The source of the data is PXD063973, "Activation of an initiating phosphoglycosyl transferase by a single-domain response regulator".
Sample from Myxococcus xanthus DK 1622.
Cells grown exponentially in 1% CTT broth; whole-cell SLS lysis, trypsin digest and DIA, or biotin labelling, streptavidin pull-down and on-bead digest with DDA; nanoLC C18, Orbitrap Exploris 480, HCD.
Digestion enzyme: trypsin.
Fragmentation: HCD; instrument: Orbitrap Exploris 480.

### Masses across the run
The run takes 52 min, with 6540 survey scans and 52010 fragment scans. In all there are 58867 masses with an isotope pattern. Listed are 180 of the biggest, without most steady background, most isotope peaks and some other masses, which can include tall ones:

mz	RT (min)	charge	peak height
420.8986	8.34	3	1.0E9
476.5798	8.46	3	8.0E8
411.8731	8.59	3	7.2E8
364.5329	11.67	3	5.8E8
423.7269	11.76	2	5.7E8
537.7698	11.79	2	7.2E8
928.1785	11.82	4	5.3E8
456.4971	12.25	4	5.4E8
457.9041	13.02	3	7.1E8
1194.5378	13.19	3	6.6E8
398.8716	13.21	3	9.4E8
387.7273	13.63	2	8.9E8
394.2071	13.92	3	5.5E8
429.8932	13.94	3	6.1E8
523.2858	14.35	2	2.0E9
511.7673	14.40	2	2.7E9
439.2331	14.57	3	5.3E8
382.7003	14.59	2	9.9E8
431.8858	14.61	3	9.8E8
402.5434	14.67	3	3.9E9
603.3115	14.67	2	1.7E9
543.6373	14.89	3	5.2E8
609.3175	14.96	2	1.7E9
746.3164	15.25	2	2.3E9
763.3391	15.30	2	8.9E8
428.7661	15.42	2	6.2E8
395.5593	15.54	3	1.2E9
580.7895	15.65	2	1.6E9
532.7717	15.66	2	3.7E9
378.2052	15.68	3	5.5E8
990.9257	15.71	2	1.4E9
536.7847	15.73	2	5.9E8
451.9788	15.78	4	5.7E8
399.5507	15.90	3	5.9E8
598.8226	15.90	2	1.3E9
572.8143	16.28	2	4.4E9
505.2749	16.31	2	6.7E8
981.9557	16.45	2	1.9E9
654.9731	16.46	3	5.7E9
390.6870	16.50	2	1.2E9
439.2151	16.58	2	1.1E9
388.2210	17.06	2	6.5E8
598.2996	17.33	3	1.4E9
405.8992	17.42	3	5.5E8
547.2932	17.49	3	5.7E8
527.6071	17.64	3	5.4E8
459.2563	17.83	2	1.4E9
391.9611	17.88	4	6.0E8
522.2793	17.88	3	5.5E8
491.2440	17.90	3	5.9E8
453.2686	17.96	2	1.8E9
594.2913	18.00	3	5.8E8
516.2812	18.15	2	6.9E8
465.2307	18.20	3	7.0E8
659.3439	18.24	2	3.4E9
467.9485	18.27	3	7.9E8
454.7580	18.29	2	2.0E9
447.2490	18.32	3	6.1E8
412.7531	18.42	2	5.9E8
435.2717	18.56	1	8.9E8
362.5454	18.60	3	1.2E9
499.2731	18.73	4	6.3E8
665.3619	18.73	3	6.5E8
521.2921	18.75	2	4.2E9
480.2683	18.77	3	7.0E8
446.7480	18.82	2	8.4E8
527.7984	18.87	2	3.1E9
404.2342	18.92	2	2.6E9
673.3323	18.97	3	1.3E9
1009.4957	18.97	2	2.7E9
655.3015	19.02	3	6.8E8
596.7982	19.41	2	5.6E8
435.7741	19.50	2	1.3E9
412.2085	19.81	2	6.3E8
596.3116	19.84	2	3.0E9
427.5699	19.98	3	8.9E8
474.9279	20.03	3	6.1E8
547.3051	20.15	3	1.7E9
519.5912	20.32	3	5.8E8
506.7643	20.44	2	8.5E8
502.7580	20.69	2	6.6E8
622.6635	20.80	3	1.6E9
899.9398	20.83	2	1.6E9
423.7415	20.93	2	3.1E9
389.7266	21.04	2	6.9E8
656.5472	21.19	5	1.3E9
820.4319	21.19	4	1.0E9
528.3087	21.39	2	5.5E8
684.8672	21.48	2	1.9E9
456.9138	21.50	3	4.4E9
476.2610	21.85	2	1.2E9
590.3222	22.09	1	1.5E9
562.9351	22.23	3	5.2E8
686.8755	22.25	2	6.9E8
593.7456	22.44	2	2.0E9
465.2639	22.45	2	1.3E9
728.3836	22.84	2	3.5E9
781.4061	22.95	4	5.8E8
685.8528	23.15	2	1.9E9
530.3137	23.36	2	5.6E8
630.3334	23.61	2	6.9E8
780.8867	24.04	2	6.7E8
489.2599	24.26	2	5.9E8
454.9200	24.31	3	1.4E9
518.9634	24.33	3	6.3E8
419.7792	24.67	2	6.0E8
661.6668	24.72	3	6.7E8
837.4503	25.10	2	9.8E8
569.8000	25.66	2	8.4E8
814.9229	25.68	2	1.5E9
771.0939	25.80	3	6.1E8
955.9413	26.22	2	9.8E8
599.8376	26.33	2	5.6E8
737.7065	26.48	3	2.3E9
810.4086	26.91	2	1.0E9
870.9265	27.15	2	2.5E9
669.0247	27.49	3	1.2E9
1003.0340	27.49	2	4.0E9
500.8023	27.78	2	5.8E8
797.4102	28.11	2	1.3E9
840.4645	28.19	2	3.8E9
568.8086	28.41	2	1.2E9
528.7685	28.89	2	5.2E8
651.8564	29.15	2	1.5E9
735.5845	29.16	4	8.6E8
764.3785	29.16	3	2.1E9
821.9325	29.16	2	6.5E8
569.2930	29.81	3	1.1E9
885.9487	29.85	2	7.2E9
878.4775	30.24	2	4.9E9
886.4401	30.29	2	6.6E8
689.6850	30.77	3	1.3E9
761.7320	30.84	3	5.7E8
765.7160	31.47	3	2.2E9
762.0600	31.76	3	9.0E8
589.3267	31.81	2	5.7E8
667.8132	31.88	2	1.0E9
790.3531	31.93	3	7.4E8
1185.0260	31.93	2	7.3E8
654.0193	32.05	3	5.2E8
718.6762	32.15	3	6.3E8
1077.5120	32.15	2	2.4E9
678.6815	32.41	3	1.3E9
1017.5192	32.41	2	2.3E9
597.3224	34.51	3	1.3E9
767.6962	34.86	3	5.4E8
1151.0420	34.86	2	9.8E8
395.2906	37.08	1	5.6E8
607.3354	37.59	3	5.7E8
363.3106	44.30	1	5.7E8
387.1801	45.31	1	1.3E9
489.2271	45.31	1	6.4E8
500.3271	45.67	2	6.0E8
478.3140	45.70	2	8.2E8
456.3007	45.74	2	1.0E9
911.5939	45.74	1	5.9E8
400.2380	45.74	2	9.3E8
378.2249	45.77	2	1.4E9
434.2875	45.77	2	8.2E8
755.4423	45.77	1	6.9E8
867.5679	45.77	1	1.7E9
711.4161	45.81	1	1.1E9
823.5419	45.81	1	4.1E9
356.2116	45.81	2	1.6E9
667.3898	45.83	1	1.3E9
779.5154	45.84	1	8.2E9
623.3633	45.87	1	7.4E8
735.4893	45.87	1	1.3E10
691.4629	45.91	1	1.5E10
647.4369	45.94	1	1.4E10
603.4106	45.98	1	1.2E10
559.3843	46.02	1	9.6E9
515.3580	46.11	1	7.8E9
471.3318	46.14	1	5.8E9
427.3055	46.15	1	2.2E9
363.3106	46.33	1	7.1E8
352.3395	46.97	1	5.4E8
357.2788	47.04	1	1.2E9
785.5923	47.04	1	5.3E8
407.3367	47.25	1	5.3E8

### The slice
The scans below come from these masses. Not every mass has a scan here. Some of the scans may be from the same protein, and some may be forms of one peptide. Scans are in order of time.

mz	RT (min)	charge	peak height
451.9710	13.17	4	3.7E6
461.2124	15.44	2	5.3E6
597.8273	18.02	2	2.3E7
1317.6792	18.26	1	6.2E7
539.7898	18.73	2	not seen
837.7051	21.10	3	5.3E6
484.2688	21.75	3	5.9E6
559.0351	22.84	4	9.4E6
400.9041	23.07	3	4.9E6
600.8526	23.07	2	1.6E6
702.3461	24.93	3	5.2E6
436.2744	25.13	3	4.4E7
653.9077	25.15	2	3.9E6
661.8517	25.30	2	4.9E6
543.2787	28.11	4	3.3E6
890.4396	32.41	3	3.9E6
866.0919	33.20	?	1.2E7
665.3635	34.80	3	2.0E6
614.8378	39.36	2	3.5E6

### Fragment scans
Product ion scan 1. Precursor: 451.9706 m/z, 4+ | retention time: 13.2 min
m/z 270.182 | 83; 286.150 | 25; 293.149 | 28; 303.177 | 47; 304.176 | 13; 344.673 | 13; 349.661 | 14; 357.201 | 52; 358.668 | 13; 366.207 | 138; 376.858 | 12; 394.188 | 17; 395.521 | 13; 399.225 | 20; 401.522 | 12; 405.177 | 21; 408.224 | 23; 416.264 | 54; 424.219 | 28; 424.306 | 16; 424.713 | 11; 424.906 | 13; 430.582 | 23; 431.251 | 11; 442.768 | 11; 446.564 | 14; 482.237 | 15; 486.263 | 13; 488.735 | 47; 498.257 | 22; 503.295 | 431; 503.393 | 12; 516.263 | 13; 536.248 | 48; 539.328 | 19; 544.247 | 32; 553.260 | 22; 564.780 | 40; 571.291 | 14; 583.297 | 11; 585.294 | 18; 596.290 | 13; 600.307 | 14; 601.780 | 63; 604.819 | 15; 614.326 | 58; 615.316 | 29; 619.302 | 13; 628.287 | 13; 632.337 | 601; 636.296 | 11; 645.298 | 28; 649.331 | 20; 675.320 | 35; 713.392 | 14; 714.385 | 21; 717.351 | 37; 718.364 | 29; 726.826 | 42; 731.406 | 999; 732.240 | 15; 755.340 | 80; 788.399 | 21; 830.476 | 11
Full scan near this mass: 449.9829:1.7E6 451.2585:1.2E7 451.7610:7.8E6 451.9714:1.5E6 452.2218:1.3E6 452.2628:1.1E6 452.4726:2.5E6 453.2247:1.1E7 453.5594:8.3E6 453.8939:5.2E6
Match: VVPGYSPEESEHYRR (0.90)
From: Prepilin-type N-terminal cleavage/methylation domain protein (MXAN_1368, Q1DCJ8)
Identified fragments: {"401.522": "y9+++", "424.219": "y6++", "488.735": "y7++", "536.248": "y13+++", "544.247": "b14+++", "553.260": "y8++", "585.294": "b6-H2O+", "601.780": "y9++", "614.326": "y4-NH3+", "636.296": "y10-H2O++", "645.298": "y10++", "726.826": "y11++", "755.340": "y12++"}
Probable second peptide in the scan: AVVESIQR/2 at m/z 451.26, with b3+ 270.182, y2+ 303.177, b4+ 399.225, y3+ 416.264, y4+ 503.295, y5+ 632.337, y6+ 731.406, y7+ 830.476

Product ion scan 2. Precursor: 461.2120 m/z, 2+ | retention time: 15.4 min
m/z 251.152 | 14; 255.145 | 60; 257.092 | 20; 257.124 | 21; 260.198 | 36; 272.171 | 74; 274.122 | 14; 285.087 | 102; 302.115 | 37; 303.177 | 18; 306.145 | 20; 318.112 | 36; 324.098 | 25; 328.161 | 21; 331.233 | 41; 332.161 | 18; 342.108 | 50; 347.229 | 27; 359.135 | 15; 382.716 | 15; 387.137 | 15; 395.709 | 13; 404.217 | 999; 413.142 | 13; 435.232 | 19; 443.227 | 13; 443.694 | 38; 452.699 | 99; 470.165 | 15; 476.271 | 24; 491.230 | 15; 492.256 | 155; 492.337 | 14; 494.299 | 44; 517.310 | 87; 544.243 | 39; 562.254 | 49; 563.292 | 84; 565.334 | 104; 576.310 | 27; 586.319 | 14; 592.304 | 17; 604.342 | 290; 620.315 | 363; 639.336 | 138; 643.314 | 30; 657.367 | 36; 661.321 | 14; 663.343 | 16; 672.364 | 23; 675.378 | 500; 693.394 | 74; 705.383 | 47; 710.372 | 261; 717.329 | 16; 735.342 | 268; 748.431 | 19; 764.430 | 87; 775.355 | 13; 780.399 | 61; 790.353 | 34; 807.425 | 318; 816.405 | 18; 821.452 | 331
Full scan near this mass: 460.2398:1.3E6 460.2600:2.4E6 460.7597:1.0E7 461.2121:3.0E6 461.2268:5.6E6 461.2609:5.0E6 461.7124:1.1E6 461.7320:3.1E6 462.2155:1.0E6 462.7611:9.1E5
Match: WDGAGYPR (0.90)
From: Response regulator (MXAN_4232, Q1D4L6)
Identified fragments: {"255.145": "y2-NH3+", "272.171": "y2+", "274.122": "a2+", "302.115": "b2+", "359.135": "b3+", "435.232": "y3+", "452.699": "precursor-NH3++", "492.256": "y4+", "563.292": "y5+", "620.315": "y6+", "717.329": "y7-H2O+", "735.342": "y7+"}
Probable second peptide in the scan: DMASLTQR/2 at m/z 461.23, with y2+ 303.177, b3+ 318.112, y4+ 517.310, y5+ 604.342, y6+ 675.378

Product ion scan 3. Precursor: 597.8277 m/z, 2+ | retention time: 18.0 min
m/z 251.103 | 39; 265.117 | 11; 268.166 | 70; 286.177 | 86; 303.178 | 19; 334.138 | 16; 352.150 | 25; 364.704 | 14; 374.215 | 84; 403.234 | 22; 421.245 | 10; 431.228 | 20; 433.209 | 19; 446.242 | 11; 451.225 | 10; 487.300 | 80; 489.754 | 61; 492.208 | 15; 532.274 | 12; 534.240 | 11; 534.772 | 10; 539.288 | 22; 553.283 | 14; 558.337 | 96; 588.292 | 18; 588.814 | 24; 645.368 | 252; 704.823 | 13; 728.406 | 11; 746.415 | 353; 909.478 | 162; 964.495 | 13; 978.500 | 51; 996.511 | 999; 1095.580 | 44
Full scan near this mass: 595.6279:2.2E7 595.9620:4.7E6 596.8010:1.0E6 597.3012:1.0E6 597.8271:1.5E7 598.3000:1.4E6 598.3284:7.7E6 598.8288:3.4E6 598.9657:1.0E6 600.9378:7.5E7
Match: VVSYTSAIAQR (0.99)
From: Response regulator (MXAN_4232, Q1D4L6)
Identified fragments: {"251.103": "SY internal", "265.117": "YT internal", "268.166": "b3-H2O+", "286.177": "b3+", "303.178": "y2+", "334.138": "SYT-H2O internal", "352.150": "SYT internal", "364.704": "y7-H2O++", "374.215": "y3+", "431.228": "b4-H2O+", "446.242": "y8-H2O++", "487.300": "y4+", "489.754": "y9-H2O++", "532.274": "b5-H2O+", "539.288": "y10-H2O++", "558.337": "y5+", "645.368": "y6+", "728.406": "y7-H2O+", "746.415": "y7+", "909.478": "y8+", "978.500": "y9-H2O+", "996.511": "y9+", "1095.580": "y10+"}

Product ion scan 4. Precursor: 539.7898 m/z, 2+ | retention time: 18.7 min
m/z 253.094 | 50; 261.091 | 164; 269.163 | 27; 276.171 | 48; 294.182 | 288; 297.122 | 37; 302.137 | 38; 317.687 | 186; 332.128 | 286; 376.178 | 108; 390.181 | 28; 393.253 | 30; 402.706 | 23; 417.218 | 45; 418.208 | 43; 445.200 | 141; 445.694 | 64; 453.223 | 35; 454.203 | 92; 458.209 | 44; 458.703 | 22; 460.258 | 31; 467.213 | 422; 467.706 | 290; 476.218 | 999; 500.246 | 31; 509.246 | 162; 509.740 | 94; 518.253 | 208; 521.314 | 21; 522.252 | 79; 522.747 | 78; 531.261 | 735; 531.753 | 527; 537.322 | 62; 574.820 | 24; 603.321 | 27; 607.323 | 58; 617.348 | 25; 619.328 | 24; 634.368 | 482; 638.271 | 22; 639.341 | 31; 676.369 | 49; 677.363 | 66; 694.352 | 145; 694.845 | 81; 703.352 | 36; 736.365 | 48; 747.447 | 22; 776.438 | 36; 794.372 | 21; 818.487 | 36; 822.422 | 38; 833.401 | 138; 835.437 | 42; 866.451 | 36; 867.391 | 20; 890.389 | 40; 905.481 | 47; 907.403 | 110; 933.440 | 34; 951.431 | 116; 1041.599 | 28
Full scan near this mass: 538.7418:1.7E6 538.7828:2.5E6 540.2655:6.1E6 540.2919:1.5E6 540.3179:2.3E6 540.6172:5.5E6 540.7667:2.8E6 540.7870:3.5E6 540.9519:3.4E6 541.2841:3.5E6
Match: MEAIPPAPPR (0.90)
From: Response regulator (MXAN_4232, Q1D4L6)
Identified fragments: {"261.091": "b2+", "269.163": "y5++", "317.687": "y6++", "332.128": "b3+", "537.322": "y5+", "617.348": "y6-NH3+", "634.368": "y6+", "747.447": "y7+", "818.487": "y8+"}

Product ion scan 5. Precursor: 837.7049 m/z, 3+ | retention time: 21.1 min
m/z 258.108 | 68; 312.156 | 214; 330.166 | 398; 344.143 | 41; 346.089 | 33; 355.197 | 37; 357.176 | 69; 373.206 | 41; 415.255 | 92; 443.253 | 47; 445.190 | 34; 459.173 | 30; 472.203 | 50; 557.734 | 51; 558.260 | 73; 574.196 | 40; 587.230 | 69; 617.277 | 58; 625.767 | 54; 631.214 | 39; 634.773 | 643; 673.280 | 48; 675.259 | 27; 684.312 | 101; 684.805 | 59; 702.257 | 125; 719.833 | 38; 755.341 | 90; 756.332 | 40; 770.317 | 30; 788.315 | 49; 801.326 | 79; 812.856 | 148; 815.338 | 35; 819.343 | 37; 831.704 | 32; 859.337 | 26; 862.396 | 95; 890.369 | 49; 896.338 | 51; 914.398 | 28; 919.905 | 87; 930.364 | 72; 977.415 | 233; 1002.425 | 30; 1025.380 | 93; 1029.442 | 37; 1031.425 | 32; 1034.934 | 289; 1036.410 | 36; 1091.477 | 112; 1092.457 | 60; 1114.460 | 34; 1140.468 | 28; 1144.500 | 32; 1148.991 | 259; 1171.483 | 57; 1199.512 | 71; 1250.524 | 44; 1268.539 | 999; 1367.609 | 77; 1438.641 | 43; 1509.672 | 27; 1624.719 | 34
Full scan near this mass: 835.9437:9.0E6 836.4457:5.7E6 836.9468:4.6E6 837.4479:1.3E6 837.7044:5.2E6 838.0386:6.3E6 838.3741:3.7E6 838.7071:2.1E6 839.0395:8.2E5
Match: LTDLDDDVDAAVPGHSASDEDEPK (0.99)
From: Response regulator (MXAN_4232, Q1D4L6)
Identified fragments: {"258.108": "DAA internal", "312.156": "b3-H2O+", "330.166": "b3+", "344.143": "DLD internal", "346.089": "DDD internal", "355.197": "y3-H2O+", "357.176": "VDAA internal", "373.206": "y3+", "415.255": "a4+", "443.253": "b4+", "445.190": "TDLD internal", "459.173": "DLDD internal", "557.734": "y10++", "617.277": "y5+", "625.767": "y12-H2O++", "634.773": "y12++", "684.312": "y13++", "719.833": "y14++", "755.341": "y15++", "770.317": "b7-H2O+", "801.326": "y7-H2O+", "812.856": "y16++", "819.343": "y7+", "831.704": "precursor-H2O+++", "862.396": "y17++", "890.369": "y8+", "919.905": "y18++", "977.415": "y9+", "1002.425": "b9+", "1034.934": "y20++", "1091.477": "y21++", "1114.460": "y10+", "1140.468": "y22-NH3++", "1144.500": "b11+", "1148.991": "y22++", "1171.483": "y11+", "1199.512": "y23++", "1250.524": "y12-H2O+", "1268.539": "y12+", "1367.609": "y13+", "1438.641": "y14+", "1509.672": "y15+", "1624.719": "y16+"}

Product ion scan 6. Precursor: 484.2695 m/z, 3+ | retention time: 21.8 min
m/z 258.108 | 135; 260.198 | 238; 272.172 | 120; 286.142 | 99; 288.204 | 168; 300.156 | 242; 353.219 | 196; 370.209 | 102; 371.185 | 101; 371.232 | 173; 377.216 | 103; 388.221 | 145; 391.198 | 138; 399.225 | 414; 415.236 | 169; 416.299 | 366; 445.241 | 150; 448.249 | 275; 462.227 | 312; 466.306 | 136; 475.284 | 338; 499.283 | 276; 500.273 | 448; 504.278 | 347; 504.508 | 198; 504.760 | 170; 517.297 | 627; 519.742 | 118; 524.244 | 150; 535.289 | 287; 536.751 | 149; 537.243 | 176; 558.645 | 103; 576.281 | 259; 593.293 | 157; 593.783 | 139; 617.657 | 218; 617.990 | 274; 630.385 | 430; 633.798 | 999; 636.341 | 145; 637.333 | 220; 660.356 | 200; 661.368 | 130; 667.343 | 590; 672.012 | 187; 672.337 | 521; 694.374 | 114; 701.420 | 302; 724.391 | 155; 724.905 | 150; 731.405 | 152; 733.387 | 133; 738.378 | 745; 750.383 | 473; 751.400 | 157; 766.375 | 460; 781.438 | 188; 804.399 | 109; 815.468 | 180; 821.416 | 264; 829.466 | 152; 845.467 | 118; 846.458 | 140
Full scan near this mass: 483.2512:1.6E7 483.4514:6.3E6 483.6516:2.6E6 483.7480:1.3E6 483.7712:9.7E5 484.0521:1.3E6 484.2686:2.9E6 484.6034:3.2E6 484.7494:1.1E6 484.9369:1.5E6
Match: KGTTFTNAIQEIK (0.99)
From: Response regulator (MXAN_4232, Q1D4L6)
Identified fragments: {"260.198": "y2+", "370.209": "b4-H2O+", "371.232": "y3-H2O+", "388.221": "b4+", "399.225": "y7-H2O++", "499.283": "y4-H2O+", "500.273": "y4-NH3+", "517.297": "y4+", "535.289": "b5+", "630.385": "y5+", "636.341": "b6+", "701.420": "y6+", "750.383": "b7+", "804.399": "b8-NH3+", "815.468": "y7+", "821.416": "b8+"}

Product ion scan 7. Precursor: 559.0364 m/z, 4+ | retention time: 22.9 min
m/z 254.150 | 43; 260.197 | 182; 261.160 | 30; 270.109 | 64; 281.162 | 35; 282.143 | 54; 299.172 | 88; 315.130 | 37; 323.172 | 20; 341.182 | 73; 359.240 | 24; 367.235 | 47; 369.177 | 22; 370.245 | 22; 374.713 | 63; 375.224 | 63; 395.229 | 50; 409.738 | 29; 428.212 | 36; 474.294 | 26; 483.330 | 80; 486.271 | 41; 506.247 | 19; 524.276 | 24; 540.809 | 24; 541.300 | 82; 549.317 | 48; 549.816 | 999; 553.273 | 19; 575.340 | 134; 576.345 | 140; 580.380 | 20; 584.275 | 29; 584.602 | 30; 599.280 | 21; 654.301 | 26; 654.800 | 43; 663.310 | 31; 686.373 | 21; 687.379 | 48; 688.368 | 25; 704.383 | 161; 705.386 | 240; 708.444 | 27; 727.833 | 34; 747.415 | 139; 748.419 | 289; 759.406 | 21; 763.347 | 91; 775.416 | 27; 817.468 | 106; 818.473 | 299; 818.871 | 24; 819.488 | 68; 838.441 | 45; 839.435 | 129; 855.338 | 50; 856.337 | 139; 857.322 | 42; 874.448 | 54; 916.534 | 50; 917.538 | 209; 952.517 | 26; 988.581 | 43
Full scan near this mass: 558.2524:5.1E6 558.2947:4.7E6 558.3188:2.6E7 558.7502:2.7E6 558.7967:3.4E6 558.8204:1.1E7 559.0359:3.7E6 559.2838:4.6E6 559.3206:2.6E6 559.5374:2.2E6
Match: KLQLPQAEQDAHDAEAELAR (0.90)
From: Response regulator (MXAN_4232, Q1D4L6)
Identified fragments: {"359.240": "y3+", "370.245": "b3+", "483.330": "b4+", "506.247": "y9++", "580.380": "b5+", "584.275": "y16+++", "599.280": "y11++", "654.301": "y12-H2O++", "654.800": "y12-NH3++", "663.310": "y12++", "688.368": "y6+", "708.444": "b6+", "727.833": "y13++", "759.406": "y7+", "763.347": "y14++", "818.871": "y15-NH3++"}
Probable second peptide in the scan: QAVLETVDLK/2 at m/z 558.32, with y2+ 260.197, b3+ 299.172, y3+ 375.224, y4+ 474.294, b5+ 541.300, y5+ 575.340, y6+ 704.383, y7+ 817.468, y8+ 916.534

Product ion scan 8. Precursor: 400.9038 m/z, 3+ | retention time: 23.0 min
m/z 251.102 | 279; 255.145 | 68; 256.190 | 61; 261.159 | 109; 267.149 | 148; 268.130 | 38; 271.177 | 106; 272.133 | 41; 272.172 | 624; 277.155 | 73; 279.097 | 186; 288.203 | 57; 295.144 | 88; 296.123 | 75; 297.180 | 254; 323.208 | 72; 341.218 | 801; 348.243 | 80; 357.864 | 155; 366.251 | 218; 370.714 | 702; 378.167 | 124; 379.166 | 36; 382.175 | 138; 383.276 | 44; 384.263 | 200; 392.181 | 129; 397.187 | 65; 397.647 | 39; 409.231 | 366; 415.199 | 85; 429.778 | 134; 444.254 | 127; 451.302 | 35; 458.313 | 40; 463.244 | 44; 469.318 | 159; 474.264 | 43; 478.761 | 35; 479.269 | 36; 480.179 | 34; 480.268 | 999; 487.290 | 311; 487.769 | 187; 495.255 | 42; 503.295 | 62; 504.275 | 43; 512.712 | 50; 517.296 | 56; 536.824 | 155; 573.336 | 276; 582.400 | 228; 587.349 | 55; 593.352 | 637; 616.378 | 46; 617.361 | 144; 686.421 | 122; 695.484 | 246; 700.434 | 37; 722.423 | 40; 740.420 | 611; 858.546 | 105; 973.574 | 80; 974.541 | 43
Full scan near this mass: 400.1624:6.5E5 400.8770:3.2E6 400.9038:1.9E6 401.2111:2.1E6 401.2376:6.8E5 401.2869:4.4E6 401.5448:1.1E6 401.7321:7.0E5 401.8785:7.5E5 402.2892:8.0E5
Match: GAVDYLLKPPK (0.99)
From: Response regulator (MXAN_4232, Q1D4L6)
Identified fragments: {"323.208": "y3-H2O+", "341.218": "y3+", "348.243": "y6++", "378.167": "VDY internal", "392.181": "DYL internal", "429.778": "y7++", "451.302": "y4-H2O+", "469.318": "y4+", "479.269": "b9++", "487.290": "y8++", "536.824": "y9++", "582.400": "y5+", "695.484": "y6+", "858.546": "y7+", "973.574": "y8+"}
Probable second peptide in the scan: EPSFFLAHPR/3 at m/z 400.88, with y2+ 272.172, y3+ 409.231, y4+ 480.268, y5+ 593.352, y6+ 740.420

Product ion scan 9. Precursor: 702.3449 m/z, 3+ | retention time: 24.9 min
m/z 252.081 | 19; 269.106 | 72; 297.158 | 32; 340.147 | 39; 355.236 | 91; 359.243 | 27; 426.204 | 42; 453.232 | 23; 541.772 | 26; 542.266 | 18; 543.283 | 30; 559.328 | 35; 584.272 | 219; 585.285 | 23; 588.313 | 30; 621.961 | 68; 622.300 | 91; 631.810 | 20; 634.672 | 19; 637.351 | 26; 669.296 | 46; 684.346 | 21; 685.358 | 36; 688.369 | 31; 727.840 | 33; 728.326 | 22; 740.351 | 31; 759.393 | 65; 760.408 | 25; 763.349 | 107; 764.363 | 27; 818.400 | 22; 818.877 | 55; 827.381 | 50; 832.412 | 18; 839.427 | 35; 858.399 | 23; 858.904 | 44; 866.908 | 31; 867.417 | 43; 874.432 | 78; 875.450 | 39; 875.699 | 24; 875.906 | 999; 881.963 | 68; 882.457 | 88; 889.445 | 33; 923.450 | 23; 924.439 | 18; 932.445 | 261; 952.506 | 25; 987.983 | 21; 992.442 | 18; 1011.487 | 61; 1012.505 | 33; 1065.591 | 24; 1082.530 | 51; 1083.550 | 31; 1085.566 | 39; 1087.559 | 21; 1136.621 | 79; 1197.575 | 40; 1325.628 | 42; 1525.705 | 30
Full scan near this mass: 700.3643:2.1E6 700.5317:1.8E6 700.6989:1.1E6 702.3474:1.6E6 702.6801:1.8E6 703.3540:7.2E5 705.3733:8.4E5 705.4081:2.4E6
Against scan 7, this peptide measures about 128.10 Da lighter. The peaks in common include scan 7's y3+, y6+, y7+, y13++, y14++ and y16+++. Moved by the same mass: that scan's b4+ to 355.236 (b3+ here).
Match: LQLPQAEQDAHDAEAELAR (0.99)
From: Response regulator (MXAN_4232, Q1D4L6)
Identified fragments: {"297.158": "PQA internal", "355.236": "b3+", "359.243": "y3+", "426.204": "PQAE internal", "541.772": "y10++", "559.328": "y5+", "584.272": "y16+++", "688.369": "y6+", "727.840": "y13++", "759.393": "y7+", "763.349": "y14++", "818.877": "y15-NH3++", "827.381": "y15++", "866.908": "y16-H2O++", "867.417": "y16-H2O++ isotope", "874.432": "y8+", "875.906": "y16++", "923.450": "y17-H2O++", "932.445": "y17++", "987.983": "y18-NH3++", "1011.487": "y9+", "1082.530": "y10+", "1197.575": "y11+", "1325.628": "y12+", "1525.705": "y14+"}
Probable second peptide in the scan: MHALIVYDDLSK/2 at m/z 702.86, with b3+ 340.147, b4+ 453.232, y6+ 740.351, y8+ 952.506, y9+ 1065.591, y10+ 1136.621

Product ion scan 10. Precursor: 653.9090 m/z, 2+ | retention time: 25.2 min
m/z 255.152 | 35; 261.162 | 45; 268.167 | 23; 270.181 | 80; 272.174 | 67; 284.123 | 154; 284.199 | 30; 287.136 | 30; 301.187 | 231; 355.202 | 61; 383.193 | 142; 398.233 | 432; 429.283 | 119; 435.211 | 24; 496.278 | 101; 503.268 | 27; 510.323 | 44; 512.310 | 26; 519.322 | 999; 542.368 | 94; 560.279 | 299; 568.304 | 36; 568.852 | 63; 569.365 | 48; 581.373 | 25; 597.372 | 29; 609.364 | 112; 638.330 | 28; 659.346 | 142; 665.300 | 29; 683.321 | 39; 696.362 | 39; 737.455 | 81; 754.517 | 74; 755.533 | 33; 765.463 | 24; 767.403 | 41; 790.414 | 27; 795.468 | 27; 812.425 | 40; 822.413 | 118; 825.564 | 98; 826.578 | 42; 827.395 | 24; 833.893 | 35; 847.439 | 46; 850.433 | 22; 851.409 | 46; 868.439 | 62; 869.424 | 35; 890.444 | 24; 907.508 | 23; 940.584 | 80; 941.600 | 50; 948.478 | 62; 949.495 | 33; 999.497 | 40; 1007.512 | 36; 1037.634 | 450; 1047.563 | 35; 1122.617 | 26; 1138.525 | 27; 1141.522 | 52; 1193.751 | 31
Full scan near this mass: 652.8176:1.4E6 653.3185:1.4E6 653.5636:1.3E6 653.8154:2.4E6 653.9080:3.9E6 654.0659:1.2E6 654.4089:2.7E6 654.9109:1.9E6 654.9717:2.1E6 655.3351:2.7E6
Match: IGVPDAVLLKPGK (0.99)
From: Response regulator (MXAN_4232, Q1D4L6)
Identified fragments: {"270.181": "b3+", "284.123": "PDA internal", "284.199": "AVL internal", "301.187": "y3+", "383.193": "VPDA internal", "429.283": "y4+", "496.278": "PDAVL internal", "510.323": "y10-H2O++", "519.322": "y10++", "542.368": "y5+", "568.852": "y11++", "597.372": "y12++", "609.364": "PDAVLL internal", "754.517": "y7+", "825.564": "y8+", "940.584": "y9+", "1037.634": "y10+"}

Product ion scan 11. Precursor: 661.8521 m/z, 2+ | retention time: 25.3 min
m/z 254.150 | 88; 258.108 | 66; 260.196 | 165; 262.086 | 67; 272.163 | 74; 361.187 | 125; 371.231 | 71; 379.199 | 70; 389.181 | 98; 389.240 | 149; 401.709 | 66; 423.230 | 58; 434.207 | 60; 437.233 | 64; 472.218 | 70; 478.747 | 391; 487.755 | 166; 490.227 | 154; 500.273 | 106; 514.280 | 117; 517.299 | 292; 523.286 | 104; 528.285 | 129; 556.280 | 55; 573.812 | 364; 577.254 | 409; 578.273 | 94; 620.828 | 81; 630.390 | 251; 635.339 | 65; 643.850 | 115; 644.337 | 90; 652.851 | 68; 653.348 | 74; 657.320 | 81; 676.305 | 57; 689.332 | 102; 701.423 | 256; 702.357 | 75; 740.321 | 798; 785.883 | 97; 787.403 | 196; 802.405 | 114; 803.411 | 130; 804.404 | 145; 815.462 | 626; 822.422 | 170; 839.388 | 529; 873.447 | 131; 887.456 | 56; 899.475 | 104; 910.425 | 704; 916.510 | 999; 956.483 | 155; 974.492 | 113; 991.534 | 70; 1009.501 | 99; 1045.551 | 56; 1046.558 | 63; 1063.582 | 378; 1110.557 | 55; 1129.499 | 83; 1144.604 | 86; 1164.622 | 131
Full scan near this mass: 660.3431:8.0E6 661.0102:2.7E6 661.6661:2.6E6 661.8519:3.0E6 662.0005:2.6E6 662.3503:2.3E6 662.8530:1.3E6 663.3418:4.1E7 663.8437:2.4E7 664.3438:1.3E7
Compared with scan 6, the neutral mass is about 128.10 Da lighter. The peaks in common include that scan's y2+, y4+, y5+, y6+ and y7+.
Match: GTTFTNAIQEIK (0.99)
From: Response regulator (MXAN_4232, Q1D4L6)
Identified fragments: {"258.108": "QE internal", "260.196": "y2+", "371.231": "y3-H2O+", "389.181": "b4-H2O+", "389.240": "y3+", "434.207": "FTNA internal", "490.227": "b5-H2O+", "500.273": "y4-NH3+", "517.299": "y4+", "523.286": "y9-H2O++", "573.812": "y10-H2O++", "630.390": "y5+", "652.851": "precursor-H2O++", "653.348": "precursor-NH3++", "676.305": "b7-NH3+", "701.423": "y6+", "815.462": "y7+", "899.475": "y8-NH3+", "916.510": "y8+", "1046.558": "y9-NH3+", "1063.582": "y9+", "1164.622": "y10+"}
Probable second peptide in the scan: TC[Carbamidomethyl]KELGIATVAVYSEADR/3 at m/z 661.67, with b2+ 262.086, y3+ 361.187, b6+ 689.332, y6+ 740.321, y7+ 839.388, b8+ 873.447, y8+ 910.425, y9+ 1009.501, b11+ 1144.604

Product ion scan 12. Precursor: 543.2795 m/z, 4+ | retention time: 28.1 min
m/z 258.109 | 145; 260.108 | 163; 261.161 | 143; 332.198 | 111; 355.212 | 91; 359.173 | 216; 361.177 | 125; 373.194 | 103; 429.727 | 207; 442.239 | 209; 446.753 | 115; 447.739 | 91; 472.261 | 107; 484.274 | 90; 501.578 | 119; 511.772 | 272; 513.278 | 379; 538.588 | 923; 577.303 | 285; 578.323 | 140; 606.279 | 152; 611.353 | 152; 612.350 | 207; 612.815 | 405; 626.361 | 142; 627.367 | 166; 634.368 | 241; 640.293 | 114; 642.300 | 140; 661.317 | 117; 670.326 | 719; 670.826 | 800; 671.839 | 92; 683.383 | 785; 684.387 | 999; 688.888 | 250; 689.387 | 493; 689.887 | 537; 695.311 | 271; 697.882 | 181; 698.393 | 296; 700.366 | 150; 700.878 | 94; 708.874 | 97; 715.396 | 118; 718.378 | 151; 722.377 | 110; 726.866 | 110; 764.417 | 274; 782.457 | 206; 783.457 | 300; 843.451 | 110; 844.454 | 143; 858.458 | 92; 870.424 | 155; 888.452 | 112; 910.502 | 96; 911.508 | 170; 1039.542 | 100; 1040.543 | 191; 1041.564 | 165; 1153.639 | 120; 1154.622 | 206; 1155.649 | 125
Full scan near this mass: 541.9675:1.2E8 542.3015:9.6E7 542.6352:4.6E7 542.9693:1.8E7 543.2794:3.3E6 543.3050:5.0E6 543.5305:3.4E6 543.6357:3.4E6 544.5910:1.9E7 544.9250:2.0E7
Match: IFAVADTLDAMTSDRPYRK (0.90)
From: Response regulator (MXAN_4232, Q1D4L6)
Identified fragments: {"261.161": "b2+", "332.198": "b3+", "511.772": "y8++", "577.303": "y9++", "612.815": "y10++", "661.317": "y11-H2O++", "670.326": "y11++", "670.826": "y11++ isotope", "700.366": "b7-H2O+", "718.378": "b7+", "726.866": "y12++", "870.424": "y15++"}
Probable second peptide in the scan: VMQLLEQVGLASHAK/3 at m/z 541.97, with y3+ 355.212, b3+ 359.173, y4+ 442.239, b4+ 472.261, y5+ 513.278, y6+ 626.361, y7+ 683.383, y8+ 782.457

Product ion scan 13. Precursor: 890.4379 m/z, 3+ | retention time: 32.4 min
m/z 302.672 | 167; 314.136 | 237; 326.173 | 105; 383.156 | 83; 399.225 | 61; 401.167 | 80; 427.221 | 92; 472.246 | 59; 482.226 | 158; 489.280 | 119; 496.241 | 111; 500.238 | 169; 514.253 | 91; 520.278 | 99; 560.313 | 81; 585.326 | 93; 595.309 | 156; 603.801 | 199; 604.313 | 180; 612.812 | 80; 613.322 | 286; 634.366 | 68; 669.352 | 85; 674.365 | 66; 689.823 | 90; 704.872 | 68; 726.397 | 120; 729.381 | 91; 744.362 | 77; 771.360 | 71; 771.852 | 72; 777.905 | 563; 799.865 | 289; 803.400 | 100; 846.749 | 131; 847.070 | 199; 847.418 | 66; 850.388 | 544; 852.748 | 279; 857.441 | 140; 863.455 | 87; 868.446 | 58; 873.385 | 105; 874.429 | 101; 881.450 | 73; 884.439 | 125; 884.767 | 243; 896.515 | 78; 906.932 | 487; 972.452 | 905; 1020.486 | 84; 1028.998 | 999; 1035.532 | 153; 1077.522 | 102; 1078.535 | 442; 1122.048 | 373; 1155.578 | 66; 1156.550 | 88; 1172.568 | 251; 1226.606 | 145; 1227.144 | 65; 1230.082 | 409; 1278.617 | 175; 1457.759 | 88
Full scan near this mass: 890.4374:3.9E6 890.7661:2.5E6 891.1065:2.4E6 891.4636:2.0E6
Match: LPDTSVIMLTGYGDTESAVDC[Carbamidomethyl]LRR (0.99)
From: Response regulator (MXAN_4232, Q1D4L6)
Identified fragments: {"302.672": "y4++", "314.136": "PDT internal", "326.173": "b3+", "399.225": "a4+", "401.167": "PDTS internal", "427.221": "b4+", "496.241": "b5-H2O+", "500.238": "PDTSV internal", "514.253": "b5+", "585.326": "a6+", "595.309": "b6-H2O+", "603.801": "y10++", "613.322": "b6+", "689.823": "y12++", "726.397": "b7+", "771.360": "y13++", "799.865": "y14++", "850.388": "y15++", "852.748": "y23+++", "857.441": "b8+", "884.439": "precursor-H2O+++", "884.767": "precursor-NH3+++", "906.932": "y16++", "972.452": "y17++", "1020.486": "y18-NH3++", "1028.998": "y18++", "1078.535": "y19++", "1122.048": "y20++", "1172.568": "y21++", "1230.082": "y22++", "1278.617": "y23++"}

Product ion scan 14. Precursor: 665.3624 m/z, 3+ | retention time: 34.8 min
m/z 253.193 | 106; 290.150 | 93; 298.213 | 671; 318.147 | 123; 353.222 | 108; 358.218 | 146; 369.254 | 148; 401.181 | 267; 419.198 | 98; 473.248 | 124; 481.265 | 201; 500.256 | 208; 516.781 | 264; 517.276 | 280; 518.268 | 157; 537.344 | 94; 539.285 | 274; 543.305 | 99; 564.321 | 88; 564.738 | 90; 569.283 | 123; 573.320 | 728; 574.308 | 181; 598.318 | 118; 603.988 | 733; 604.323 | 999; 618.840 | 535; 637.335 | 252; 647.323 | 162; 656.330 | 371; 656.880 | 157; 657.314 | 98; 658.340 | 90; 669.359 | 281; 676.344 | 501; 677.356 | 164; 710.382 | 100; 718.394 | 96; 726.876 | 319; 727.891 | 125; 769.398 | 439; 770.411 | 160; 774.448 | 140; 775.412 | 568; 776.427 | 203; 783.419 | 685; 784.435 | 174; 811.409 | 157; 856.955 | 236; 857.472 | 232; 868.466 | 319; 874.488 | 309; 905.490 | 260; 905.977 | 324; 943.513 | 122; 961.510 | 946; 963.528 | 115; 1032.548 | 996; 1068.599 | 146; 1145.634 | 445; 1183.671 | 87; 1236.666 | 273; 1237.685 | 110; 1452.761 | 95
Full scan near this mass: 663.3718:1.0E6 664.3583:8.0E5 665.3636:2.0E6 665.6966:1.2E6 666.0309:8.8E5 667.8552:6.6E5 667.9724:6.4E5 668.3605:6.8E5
Match: AIPFLDTPASIVLSHQER (0.99)
From: Response regulator (MXAN_4232, Q1D4L6)
Identified fragments: {"569.283": "y4+", "603.988": "y16+++", "604.323": "y16+++ isotope", "618.840": "y11++", "669.359": "y12++", "726.876": "y13++", "769.398": "y6+", "783.419": "y14++", "856.955": "y15++", "868.466": "y7+", "905.490": "y16++", "963.528": "y8-H2O+", "1068.599": "y9+", "1236.666": "y11+", "1452.761": "y13+"}

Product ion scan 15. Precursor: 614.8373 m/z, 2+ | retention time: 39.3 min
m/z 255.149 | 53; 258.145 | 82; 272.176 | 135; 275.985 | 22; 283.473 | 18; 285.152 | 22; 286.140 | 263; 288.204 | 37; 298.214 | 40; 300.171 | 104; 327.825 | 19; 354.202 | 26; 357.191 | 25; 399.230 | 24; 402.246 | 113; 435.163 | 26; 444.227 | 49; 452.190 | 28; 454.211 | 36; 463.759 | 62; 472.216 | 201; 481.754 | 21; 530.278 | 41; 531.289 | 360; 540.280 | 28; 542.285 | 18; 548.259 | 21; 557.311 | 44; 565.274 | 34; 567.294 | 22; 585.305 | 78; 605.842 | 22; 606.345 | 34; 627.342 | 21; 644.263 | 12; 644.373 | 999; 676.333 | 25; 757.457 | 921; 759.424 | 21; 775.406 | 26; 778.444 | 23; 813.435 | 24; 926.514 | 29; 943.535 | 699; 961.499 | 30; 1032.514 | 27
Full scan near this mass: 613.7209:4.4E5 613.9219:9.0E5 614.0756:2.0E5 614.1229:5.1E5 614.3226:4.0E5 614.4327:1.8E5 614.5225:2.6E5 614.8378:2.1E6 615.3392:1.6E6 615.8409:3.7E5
Match: DGLWLLENLR (0.99)
From: Response regulator (MXAN_4232, Q1D4L6)
Identified fragments: {"258.145": "a3+", "272.176": "LW-CO internal", "286.140": "b3+", "288.204": "y2+", "300.171": "LW internal", "357.191": "GLW internal", "402.246": "y3+", "444.227": "a4+", "454.211": "b4-H2O+", "463.759": "y7-NH3++", "472.216": "b4+", "531.289": "y4+", "557.311": "a5+", "567.294": "b5-H2O+", "585.305": "b5+", "627.342": "y5-NH3+", "644.373": "y5+", "757.457": "y6+", "926.514": "y7-NH3+", "943.535": "y7+"}

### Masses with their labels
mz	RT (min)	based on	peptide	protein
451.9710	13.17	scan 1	VVPGYSPEESEHYRR	Prepilin-type N-terminal cleavage/methylation domain protein (Q1DCJ8)
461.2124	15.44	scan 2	WDGAGYPR	Response regulator (Q1D4L6)
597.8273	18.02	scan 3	VVSYTSAIAQR	Response regulator (Q1D4L6)
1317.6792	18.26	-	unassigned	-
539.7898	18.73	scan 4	MEAIPPAPPR	Response regulator (Q1D4L6)
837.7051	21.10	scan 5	LTDLDDDVDAAVPGHSASDEDEPK	Response regulator (Q1D4L6)
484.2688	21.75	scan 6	KGTTFTNAIQEIK	Response regulator (Q1D4L6)
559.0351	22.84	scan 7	KLQLPQAEQDAHDAEAELAR	Response regulator (Q1D4L6)
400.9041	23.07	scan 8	GAVDYLLKPPK	Response regulator (Q1D4L6)
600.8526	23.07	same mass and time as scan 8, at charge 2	GAVDYLLKPPK	Response regulator (Q1D4L6)
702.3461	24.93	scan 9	LQLPQAEQDAHDAEAELAR	Response regulator (Q1D4L6)
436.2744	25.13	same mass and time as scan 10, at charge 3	IGVPDAVLLKPGK	Response regulator (Q1D4L6)
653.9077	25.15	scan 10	IGVPDAVLLKPGK	Response regulator (Q1D4L6)
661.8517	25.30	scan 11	GTTFTNAIQEIK	Response regulator (Q1D4L6)
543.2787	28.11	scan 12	IFAVADTLDAMTSDRPYRK	Response regulator (Q1D4L6)
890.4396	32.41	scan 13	LPDTSVIMLTGYGDTESAVDC[Carbamidomethyl]LRR	Response regulator (Q1D4L6)
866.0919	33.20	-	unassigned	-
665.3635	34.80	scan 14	AIPFLDTPASIVLSHQER	Response regulator (Q1D4L6)
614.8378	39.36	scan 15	DGLWLLENLR	Response regulator (Q1D4L6)

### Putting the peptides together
- Scans 2, 3, 4, 5, 6, 7, 8, 9, 10, 11, 12, 13, 14 and 15: 14 peptides of Response regulator (MXAN_4232, Q1D4L6). These scans cover residues 1-10, 66-75, 78-112, 187-197, 220-232, 254-279, 292-322 and 356-399 of its 411 residues.